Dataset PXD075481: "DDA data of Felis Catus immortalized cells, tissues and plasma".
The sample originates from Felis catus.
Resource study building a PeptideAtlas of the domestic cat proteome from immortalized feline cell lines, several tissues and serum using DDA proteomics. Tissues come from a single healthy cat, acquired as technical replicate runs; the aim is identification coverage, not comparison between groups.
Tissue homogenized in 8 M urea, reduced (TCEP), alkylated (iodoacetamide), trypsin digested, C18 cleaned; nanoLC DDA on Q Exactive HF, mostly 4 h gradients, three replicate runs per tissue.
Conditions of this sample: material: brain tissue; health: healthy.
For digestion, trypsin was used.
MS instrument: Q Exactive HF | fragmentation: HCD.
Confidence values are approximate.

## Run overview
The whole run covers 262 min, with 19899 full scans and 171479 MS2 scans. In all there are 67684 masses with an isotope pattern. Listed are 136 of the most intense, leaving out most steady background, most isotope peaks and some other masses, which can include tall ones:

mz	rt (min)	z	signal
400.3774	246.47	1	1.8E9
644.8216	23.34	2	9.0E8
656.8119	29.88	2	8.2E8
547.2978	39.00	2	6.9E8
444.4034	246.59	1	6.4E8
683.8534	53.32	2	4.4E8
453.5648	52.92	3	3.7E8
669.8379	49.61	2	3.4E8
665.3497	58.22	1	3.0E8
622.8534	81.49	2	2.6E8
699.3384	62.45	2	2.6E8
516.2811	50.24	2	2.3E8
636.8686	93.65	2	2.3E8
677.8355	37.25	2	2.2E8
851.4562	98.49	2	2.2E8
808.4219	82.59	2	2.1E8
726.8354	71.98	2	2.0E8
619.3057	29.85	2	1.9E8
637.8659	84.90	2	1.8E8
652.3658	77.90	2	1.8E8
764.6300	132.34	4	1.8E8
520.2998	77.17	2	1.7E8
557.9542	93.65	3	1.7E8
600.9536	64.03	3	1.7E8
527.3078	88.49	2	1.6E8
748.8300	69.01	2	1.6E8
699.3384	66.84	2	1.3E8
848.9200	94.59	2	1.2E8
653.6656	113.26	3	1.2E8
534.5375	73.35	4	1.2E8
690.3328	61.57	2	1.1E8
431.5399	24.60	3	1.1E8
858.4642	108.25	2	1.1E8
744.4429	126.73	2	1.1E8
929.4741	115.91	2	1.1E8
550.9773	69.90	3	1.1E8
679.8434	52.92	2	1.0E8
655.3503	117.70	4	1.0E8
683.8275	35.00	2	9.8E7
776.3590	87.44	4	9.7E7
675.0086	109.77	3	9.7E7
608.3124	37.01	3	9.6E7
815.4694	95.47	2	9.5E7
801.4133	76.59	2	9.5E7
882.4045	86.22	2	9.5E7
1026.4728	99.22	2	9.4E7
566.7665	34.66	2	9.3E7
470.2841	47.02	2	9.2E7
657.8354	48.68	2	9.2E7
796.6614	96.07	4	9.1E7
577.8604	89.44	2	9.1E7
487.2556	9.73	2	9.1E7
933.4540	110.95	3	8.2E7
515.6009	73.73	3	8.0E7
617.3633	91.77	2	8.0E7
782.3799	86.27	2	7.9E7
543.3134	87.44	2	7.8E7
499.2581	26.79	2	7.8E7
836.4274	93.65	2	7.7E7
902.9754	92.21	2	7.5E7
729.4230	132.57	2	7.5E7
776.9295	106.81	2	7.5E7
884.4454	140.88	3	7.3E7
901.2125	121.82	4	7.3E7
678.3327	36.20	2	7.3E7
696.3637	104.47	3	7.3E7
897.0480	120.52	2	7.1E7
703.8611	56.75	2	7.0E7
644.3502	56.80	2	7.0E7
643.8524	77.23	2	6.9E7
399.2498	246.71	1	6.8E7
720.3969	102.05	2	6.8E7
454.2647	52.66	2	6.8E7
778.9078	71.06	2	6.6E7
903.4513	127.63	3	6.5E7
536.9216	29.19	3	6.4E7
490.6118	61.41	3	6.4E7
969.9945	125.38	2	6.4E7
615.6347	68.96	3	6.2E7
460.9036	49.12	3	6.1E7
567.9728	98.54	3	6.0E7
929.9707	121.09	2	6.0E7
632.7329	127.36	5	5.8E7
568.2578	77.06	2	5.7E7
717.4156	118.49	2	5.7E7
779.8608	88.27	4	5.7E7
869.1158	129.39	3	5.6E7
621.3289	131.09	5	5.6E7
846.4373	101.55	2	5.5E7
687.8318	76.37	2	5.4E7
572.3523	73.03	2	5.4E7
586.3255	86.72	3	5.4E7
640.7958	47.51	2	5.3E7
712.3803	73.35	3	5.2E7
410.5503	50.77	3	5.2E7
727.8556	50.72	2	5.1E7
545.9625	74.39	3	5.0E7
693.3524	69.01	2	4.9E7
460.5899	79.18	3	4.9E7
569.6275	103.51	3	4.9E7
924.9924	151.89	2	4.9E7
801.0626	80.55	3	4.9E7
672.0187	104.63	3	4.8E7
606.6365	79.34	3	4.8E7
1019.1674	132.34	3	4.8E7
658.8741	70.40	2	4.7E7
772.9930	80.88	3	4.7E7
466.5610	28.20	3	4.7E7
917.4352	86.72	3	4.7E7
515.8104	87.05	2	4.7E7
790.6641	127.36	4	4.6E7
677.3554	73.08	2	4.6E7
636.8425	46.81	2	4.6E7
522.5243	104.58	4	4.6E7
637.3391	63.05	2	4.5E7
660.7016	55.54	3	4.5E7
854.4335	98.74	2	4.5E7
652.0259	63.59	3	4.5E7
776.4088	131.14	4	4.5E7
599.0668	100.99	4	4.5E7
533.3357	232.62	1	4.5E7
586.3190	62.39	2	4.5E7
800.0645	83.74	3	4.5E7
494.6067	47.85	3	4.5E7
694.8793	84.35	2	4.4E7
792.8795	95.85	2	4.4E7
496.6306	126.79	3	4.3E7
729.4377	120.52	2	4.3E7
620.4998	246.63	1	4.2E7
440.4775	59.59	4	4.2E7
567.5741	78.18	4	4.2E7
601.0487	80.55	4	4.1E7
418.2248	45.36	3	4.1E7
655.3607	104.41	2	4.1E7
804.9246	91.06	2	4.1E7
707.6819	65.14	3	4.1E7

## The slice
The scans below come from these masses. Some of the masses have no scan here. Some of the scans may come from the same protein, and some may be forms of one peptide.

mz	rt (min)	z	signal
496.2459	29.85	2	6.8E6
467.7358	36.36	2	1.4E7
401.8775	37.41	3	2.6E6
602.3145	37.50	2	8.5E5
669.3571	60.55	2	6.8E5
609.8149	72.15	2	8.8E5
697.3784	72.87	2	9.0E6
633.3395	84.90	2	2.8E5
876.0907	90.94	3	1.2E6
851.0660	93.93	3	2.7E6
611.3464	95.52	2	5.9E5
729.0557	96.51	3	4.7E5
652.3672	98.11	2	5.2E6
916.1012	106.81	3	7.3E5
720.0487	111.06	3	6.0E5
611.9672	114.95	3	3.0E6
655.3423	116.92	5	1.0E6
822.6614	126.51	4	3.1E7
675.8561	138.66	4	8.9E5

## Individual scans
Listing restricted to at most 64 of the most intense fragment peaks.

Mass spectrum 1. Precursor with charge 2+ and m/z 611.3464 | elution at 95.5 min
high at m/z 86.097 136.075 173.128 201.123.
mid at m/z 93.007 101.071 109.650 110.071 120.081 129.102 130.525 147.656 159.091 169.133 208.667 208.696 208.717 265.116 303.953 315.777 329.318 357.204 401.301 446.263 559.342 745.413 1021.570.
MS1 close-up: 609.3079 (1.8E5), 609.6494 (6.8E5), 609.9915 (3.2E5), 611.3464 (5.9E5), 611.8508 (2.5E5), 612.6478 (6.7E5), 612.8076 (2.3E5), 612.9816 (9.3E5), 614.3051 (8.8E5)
Peak identities:
86.097: L/I immonium
129.102: y1-H2O
136.075: Y immonium
159.091: W immonium
173.128: a2
201.123: b2
446.263: y4
559.342: y5
745.413: y6
1021.570: y8
Matches:
#1 TVIYWLAEVK | very likely, 90%

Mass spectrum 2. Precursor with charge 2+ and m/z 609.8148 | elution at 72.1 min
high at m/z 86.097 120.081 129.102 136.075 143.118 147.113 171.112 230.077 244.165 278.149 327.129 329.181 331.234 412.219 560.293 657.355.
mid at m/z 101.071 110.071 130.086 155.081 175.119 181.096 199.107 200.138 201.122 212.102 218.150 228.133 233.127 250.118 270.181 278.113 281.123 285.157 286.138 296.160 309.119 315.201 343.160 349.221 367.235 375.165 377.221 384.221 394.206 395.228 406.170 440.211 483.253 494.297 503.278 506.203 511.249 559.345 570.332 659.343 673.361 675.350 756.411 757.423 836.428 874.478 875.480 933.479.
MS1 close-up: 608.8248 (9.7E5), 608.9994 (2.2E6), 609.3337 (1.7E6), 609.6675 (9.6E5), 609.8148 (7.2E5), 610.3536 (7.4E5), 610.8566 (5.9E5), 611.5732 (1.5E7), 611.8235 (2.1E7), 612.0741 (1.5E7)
Peak identities:
86.097: L/I immonium
129.102: y1-H2O
130.086: y1-NH3
136.075: Y immonium
143.118: a2
147.113: y1
171.112: b2
244.165: y2
286.138: b3
315.201: y3
375.165: internal PYN
506.203: internal PYNM
673.361: y6
836.428: y7
933.479: y8
Matches:
#1 GLDPYNMLAPK | near certain, 99%

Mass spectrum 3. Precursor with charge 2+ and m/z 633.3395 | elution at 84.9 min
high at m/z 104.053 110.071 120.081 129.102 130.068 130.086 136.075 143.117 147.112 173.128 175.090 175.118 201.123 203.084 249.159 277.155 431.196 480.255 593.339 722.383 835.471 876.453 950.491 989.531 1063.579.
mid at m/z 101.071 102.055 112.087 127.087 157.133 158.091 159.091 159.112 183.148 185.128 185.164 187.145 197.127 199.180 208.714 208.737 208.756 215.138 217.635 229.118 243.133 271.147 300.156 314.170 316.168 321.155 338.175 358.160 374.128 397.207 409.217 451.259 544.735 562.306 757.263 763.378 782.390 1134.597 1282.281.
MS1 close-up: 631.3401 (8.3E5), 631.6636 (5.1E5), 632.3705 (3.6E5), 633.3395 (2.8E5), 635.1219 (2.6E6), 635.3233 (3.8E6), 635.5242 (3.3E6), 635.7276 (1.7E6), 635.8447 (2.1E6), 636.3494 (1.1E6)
Peak identities:
102.055: E immonium
104.053: M immonium
112.087: R-NH3 immonium
136.075: Y immonium
157.133: internal AL-CO
158.091: y1-NH3
175.090: a2
175.118: y1
185.128: internal AL
201.123: internal LD-CO
203.084: b2
215.138: internal IE-CO
229.118: internal LD
243.133: internal IE
300.156: internal ALD
314.170: internal EIA
316.168: b3
321.155: y2-NH3
358.160: internal DIE
409.217: y3
431.196: b4
480.255: y4
593.339: y5
722.383: y6
835.471: y7
950.491: y8
1063.579: y9
1134.597: y10
Matches:
#1 MALDIEIAAYR | near certain, 99%

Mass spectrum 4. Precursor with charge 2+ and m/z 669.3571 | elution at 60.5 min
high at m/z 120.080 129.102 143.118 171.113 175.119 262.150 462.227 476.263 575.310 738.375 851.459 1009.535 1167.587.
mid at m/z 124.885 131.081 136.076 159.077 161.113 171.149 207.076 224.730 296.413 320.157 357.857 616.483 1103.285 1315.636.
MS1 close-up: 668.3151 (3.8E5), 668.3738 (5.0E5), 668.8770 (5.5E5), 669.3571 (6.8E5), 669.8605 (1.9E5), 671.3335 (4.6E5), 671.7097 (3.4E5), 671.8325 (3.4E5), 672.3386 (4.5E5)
Peak identities:
131.081: internal GT-CO
136.076: Y immonium
143.118: a2
159.077: internal GT
171.113: b2
175.119: y1
262.150: y2
462.227: y4
575.310: y5
738.375: y6
851.459: y7
1009.535: y9
1167.587: y11
Matches:
#1 GLGTGTLYIAESR | near certain, 99%

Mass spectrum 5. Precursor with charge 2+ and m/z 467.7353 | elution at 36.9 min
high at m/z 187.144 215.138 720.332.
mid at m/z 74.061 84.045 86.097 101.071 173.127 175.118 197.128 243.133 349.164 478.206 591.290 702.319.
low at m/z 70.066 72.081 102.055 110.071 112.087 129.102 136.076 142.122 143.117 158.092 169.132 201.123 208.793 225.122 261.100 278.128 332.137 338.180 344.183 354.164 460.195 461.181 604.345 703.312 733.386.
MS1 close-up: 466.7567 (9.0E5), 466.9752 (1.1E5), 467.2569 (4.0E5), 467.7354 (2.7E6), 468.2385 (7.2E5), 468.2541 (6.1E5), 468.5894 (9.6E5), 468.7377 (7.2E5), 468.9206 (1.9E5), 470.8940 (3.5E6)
Peak identities:
74.061: a1
84.045: E-H2O immonium
86.097: L/I immonium
102.055: E immonium
112.087: R-NH3 immonium
158.092: y1-NH3
175.118: y1
187.144: a2
197.128: b2-H2O
215.138: b2
225.122: internal LE-H2O
243.133: internal LE
261.100: y2-NH3
278.128: y2
332.137: y3-NH3
344.183: b3
349.164: y3
460.195: y4-H2O
461.181: y4-NH3
478.206: y4
591.290: y5
702.319: y6-H2O
703.312: y6-NH3
720.332: y6
Matches:
#1 TLEIEACR | near certain, 99%

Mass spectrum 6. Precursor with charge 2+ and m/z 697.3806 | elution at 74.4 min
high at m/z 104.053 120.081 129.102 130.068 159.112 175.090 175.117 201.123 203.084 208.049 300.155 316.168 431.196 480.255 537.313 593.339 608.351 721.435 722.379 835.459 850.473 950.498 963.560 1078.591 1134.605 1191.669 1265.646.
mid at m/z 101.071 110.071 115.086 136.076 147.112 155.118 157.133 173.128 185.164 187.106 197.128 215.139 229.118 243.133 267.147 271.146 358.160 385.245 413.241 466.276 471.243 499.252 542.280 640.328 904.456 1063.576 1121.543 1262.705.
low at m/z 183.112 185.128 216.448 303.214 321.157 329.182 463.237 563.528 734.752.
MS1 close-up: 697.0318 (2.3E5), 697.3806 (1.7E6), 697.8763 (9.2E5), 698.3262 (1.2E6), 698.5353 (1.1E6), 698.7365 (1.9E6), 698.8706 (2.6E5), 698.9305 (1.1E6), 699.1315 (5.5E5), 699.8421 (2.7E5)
Compared with scan 3, this peptide measures about 128.08 Da heavier. Recurring here: that scan's b2, b3 and b4. Shifted by that mass: that scan's y3 to 537.313 (y4 here), y4 to 608.351 (y5 here), y5 to 721.435 (y6 here), y6 to 850.473 (y7 here), y7 to 963.560 (y8 here).
Peak identities:
104.053: M immonium
129.102: y1-H2O
136.076: Y immonium
147.112: y1
157.133: internal AL-CO
175.090: a2
185.128: internal AL
201.123: internal LD-CO
203.084: b2
215.139: internal IE-CO
229.118: internal LD
243.133: internal IE
300.155: internal ALD
303.214: y2
316.168: b3
358.160: internal DIE
413.241: internal ALDI
431.196: b4
466.276: y3
471.243: internal LDIE
537.313: y4
608.351: y5
721.435: y6
850.473: y7
963.560: y8
1078.591: y9
1191.669: y10
1262.705: y11
Matches:
#1 MALDIEIAAYRK | near certain, 99%

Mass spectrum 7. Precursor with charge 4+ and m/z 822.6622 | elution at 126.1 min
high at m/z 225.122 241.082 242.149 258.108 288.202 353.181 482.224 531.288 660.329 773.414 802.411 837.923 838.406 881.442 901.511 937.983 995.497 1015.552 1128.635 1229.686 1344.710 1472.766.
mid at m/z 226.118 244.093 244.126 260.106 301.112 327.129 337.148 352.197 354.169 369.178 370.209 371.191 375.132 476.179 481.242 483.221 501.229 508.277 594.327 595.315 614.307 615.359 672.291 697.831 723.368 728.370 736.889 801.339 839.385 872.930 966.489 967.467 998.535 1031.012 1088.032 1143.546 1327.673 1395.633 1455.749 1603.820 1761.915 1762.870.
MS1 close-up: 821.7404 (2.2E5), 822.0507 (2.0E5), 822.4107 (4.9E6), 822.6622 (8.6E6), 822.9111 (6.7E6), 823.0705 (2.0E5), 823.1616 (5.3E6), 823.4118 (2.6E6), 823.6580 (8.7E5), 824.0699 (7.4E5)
Peak identities:
225.122: b2-NH3
242.149: b2
244.093: internal QD
244.126: internal DK
258.108: internal QE
260.106: internal MQ
288.202: y2
301.112: internal NAD
352.197: b3-H2O
353.181: b3-NH3
370.209: b3
371.191: internal LQE
375.132: internal MQD
476.179: internal MQDT
481.242: b4-H2O
482.224: b4-NH3
501.229: internal EDKQ
508.277: y8^2
531.288: y4
594.327: b5-H2O
660.329: y5
697.831: b12-H2O^2
723.368: b6-H2O
728.370: y12-NH3^2
736.889: y12^2
773.414: y6
802.411: y13^2
837.923: y14^2
872.930: y15-NH3^2
881.442: y15^2
901.511: y7
937.983: y16^2
966.489: b8-H2O
967.467: b8-NH3
995.497: y17^2
1015.552: y8
1031.012: y18^2
1088.032: y19^2
1128.635: y9
1143.546: y20-NH3^2
1229.686: y10
1327.673: y11-NH3
1344.710: y11
1395.633: b12-NH3
1455.749: y12-NH3
1472.766: y12
1603.820: y13
Matches:
#1 QLQELEDKQNADISAMQDTINKLENELR picked at isotope +1 | very likely, 85%
#2 another sequence or form | long shot, 15%

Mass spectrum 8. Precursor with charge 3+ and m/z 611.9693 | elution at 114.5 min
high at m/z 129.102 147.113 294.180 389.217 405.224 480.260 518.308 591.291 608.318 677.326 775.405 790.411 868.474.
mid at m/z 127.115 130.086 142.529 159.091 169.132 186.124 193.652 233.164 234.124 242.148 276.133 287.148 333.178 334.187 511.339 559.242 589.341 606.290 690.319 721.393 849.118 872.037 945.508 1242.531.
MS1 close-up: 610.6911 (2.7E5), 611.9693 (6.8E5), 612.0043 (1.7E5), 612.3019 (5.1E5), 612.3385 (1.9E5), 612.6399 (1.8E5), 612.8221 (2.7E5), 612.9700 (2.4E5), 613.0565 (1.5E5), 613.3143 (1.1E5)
Peak identities:
129.102: y1-H2O
130.086: y1-NH3
147.113: y1
159.091: W immonium
186.124: b2
294.180: y2
389.217: internal FIQ
480.260: y3
591.291: y4-NH3
606.290: prec-NH3^3
608.318: y4
690.319: b6
868.474: y6
Matches:
#1 GKFQDNFEFIQWFK | near certain, 99%

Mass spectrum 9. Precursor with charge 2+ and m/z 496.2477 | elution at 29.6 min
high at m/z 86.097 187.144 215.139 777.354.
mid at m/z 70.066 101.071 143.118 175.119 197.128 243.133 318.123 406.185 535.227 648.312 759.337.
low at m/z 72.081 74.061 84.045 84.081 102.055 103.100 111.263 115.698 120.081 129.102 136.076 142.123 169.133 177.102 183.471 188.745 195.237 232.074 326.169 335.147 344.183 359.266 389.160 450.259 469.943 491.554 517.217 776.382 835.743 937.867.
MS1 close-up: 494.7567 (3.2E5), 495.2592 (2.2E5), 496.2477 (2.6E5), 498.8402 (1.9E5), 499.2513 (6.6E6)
Relative to scan 5, this peptide measures about 57.02 Da heavier. Recurring here: that scan's b2, b3 and y1. Shifted by that mass: that scan's y2 to 335.147, y3 to 406.185, y4 to 535.227, y5 to 648.312, y6 to 777.354.
Peak identities:
74.061: a1
84.045: E-H2O immonium
86.097: L/I immonium
102.055: E immonium
175.119: y1
187.144: a2
197.128: b2-H2O
215.139: b2
232.074: internal AC[Carbamidomethyl]
243.133: internal LE
318.123: y2-NH3
326.169: b3-H2O
335.147: y2
344.183: b3
389.160: y3-NH3
406.185: y3
517.217: y4-H2O
535.227: y4
648.312: y5
759.337: y6-H2O
777.354: y6
Matches:
#1 TLEIEAC[Carbamidomethyl]R | near certain, 99%

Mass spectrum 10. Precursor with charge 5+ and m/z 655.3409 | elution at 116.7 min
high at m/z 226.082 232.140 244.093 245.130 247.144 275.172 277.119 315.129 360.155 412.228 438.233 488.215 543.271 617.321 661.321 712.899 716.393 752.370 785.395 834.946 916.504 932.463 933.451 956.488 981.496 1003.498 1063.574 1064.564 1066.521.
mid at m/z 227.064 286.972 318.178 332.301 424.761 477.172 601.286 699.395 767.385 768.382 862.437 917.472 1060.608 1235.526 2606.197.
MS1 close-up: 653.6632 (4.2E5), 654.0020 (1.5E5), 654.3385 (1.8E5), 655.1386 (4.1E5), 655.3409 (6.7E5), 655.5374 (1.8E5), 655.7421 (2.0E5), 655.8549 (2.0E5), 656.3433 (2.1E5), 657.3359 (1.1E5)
Peak identities:
275.172: y3
315.129: internal NEA
360.155: internal PFD
412.228: y4
488.215: internal PFDQ
543.271: y5
712.899: b12^2
767.385: y7-H2O
768.382: y7-NH3
785.395: y7
834.946: b14^2
932.463: y8
956.488: b16^2
1003.498: y9
1060.608: b9
Matches:
#1 KIKVDEFVTHNLPFDQINEAFELMHAGK picked at isotope +2 | very likely, 85%
#2 another sequence or form | long shot, 15%

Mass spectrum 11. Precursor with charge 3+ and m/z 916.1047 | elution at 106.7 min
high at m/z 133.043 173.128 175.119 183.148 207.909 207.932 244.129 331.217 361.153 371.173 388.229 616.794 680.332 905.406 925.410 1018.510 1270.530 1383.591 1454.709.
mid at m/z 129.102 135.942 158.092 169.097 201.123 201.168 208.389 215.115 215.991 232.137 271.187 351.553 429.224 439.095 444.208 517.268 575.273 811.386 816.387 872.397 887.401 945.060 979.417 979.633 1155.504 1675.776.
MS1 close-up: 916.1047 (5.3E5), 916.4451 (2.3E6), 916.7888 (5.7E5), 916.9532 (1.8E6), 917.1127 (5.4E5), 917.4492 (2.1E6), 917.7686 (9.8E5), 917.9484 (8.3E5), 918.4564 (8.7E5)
Peak identities:
158.092: y1-NH3
175.119: y1
215.115: y2-NH3
232.137: y2
388.229: y4
444.208: b8-H2O^2
517.268: y5
575.273: b10^2
616.794: b11-H2O^2
680.332: y6
811.386: y7
887.401: b8-H2O
905.406: b8
925.410: y8
1018.510: b9
1155.504: y10
1270.530: y11
1383.591: y12
Matches:
#1 HAHLTDTEIMTLIDETNMYEGVGR | near certain, 99%

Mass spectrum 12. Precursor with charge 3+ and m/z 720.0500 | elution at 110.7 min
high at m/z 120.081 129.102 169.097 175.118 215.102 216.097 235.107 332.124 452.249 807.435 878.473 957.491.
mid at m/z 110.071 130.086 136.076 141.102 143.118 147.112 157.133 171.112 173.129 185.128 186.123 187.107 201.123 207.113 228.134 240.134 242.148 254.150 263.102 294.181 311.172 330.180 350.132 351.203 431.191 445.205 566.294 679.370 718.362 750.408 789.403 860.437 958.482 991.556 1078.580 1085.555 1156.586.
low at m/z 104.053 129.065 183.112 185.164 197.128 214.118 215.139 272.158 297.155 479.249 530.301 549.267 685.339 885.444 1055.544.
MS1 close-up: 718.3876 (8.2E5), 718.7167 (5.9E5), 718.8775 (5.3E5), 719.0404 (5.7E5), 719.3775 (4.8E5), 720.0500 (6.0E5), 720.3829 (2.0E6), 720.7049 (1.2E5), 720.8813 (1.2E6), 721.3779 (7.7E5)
Peak identities:
104.053: M immonium
120.081: F immonium
175.118: y1
216.097: b2
228.134: internal VGA
240.134: internal APA
242.148: internal AAV
254.150: internal SLA-H2O
272.158: internal SLA
297.155: internal GAPA
311.172: internal APAA
479.249: y10^2
530.301: y5
718.362: y7
789.403: y8
860.437: y9
957.491: y10
1085.555: y12
Matches:
#1 TNFSLAILNVGAPAAGMNAAVR | very likely, 90%

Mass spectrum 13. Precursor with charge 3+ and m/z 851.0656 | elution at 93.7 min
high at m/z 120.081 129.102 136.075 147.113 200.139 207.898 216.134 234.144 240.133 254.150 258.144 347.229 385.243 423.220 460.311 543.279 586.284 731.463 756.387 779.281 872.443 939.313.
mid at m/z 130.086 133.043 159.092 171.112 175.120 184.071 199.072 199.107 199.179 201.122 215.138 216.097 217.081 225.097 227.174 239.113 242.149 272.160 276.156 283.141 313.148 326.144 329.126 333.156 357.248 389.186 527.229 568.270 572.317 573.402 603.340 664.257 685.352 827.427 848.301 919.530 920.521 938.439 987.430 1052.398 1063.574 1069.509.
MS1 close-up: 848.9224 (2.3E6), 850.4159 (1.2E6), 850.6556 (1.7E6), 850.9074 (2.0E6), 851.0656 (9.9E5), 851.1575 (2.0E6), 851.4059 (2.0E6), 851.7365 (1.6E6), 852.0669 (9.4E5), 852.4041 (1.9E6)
Peak identities:
120.081: F immonium
129.102: y1-H2O
130.086: y1-NH3
136.075: Y immonium
147.113: y1
200.139: b2
242.149: internal AAV
258.144: y2-H2O
276.156: y2
313.148: internal PTN
423.220: y3
543.279: b5
568.270: y4-H2O
586.284: y4
685.352: y5
756.387: y6
827.427: y7
1069.509: b10-H2O
Matches:
#1 AKDLDPTNMTYMTNQAAVYFEK | very likely, 90%

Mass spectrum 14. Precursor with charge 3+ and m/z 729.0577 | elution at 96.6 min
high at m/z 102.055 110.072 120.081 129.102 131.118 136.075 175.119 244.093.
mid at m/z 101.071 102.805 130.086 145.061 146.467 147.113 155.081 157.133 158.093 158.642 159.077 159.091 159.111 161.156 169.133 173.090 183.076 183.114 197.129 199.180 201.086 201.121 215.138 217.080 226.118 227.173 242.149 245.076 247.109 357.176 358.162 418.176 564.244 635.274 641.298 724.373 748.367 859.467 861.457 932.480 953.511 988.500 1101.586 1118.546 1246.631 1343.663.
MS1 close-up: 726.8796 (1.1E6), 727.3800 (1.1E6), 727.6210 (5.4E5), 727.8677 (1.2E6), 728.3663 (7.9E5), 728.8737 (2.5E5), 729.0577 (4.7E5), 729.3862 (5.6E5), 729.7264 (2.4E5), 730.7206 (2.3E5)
Peak identities:
101.071: Q immonium
102.055: E immonium
158.093: y1-NH3
175.119: y1
242.149: b2
357.176: b3
418.176: y3-NH3
564.244: y4
635.274: y5
748.367: y6
861.457: y7
932.480: b16-H2O^2
1118.546: y9
1246.631: y10
1343.663: y11-NH3
Matches:
#1 LQDELLLNKEQLLAEMER | near certain, 99%

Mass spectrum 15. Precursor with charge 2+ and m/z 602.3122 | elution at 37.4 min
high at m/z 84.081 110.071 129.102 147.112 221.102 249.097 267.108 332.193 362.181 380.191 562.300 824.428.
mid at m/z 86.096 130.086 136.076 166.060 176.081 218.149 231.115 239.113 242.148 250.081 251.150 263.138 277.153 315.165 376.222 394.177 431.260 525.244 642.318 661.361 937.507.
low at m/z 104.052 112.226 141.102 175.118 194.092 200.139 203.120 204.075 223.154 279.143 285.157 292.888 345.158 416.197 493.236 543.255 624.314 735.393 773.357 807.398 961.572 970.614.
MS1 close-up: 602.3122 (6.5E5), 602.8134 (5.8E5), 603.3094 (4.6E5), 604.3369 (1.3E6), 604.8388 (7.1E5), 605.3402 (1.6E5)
Peak identities:
84.081: K-NH3 immonium
86.096: L/I immonium
104.052: M immonium
110.071: H immonium
129.102: y1-H2O
130.086: y1-NH3
136.076: Y immonium
147.112: y1
200.139: y2-H2O
203.120: internal VM-CO
218.149: y2
223.154: internal HL-CO
231.115: internal VM
239.113: a2
249.097: b2-H2O
251.150: internal HL
263.138: internal YV
267.108: b2
277.153: internal LY
285.157: internal VNA
315.165: y3-NH3
332.193: y3
345.158: internal MVN
362.181: b3-H2O
376.222: internal LYV
380.191: b3
394.177: internal YVM
416.197: internal MVNA
431.260: y4
525.244: b4-H2O
543.255: b4
562.300: y5
624.314: b5-H2O
642.318: b5
661.361: y6
773.357: b6
807.398: y7-NH3
824.428: y7
937.507: y8
Matches:
#1 EHLYVMVNAK | near certain, 99%

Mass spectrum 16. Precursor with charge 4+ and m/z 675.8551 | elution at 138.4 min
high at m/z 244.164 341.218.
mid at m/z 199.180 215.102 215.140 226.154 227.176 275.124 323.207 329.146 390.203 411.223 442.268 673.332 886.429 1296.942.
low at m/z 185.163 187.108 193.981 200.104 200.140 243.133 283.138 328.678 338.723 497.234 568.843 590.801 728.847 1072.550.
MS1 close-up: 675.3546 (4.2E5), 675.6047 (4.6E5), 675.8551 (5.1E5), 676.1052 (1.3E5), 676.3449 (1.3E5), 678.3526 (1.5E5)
Peak identities:
187.108: a2
199.180: internal LL-CO
200.104: internal QA
215.102: b2
215.140: internal IE-CO
226.154: y2-H2O
227.176: internal LL
243.133: internal IE
244.164: y2
275.124: internal HH
283.138: internal NPA
323.207: y3-H2O
329.146: b3
341.218: y3
390.203: internal IEF
411.223: internal PAIE
442.268: y4
497.234: b5
673.332: y12^2
728.847: y13-NH3^2
886.429: b8
1072.550: y9
Matches:
#1 VDNPAIEFLLLQASDGIHHWTPPK picked at isotope +2 | very likely, 85%
#2 another sequence or form | long shot, 15%

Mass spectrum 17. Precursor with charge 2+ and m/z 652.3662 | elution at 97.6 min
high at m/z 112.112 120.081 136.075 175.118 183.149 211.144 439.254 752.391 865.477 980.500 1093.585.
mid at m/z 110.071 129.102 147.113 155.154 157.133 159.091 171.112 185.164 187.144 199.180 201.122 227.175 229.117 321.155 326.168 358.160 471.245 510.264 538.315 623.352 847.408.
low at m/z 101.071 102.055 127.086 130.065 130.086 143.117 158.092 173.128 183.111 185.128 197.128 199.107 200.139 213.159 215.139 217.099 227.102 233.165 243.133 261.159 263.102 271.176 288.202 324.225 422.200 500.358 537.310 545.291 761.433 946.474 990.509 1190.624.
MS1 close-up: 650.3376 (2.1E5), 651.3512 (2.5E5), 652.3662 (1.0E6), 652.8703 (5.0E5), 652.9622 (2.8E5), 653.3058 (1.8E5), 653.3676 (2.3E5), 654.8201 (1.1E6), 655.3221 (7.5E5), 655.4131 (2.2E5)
Peak identities: -
Matches: unidentified

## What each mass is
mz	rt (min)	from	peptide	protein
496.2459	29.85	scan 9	TLEIEAC[Carbamidomethyl]R	NEFL
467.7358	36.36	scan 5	TLEIEACR	NEFL
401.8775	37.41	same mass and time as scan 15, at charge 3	EHLYVMVNAK	CLNS1A
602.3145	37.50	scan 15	EHLYVMVNAK	CLNS1A
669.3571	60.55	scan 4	GLGTGTLYIAESR	CLNS1A
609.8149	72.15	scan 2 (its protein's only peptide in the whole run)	GLDPYNMLAPK	COX5B (rests on one peptide)
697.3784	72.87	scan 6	MALDIEIAAYRK	NEFL
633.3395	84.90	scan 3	MALDIEIAAYR	NEFL
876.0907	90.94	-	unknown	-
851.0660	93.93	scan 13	AKDLDPTNMTYMTNQAAVYFEK	STIP1
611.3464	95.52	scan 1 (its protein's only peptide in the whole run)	TVIYWLAEVK	NUDT2 (rests on one peptide)
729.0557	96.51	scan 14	LQDELLLNKEQLLAEMER	PPFIA3
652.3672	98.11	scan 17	unknown	-
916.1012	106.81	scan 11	HAHLTDTEIMTLIDETNMYEGVGR	PFDN1
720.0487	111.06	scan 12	TNFSLAILNVGAPAAGMNAAVR	PFKL
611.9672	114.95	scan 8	GKFQDNFEFIQWFK	MAPRE3
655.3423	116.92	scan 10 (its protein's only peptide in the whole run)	KIKVDEFVTHNLPFDQINEAFELMHAGK picked at isotope +2	ADH5 (rests on one peptide)
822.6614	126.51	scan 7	QLQELEDKQNADISAMQDTINKLENELR picked at isotope +1	NEFL
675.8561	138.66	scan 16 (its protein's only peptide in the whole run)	VDNPAIEFLLLQASDGIHHWTPPK picked at isotope +2	NUDT2 (rests on one peptide)

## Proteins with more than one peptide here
- Scans 1 and 16: 2 peptides of Bis(5'-nucleosyl)-tetraphosphatase [asymmetrical] (NUDT2, A0ABI7XF66). These scans cover residues 19-42 and 90-99 of its 147 residues.
- Scans 3, 5, 6, 7 and 9: 4 peptides of Neurofilament light polypeptide (NEFL, A0ABI7YWN3). These scans cover residues 338-345, 354-381 and 402-413 of its 564 residues.
- Scans 4 and 15: 2 peptides of Methylosome subunit pICln (CLNS1A, A0ABI8AGU2). These scans cover residues 31-43 and 76-85 of its 267 residues.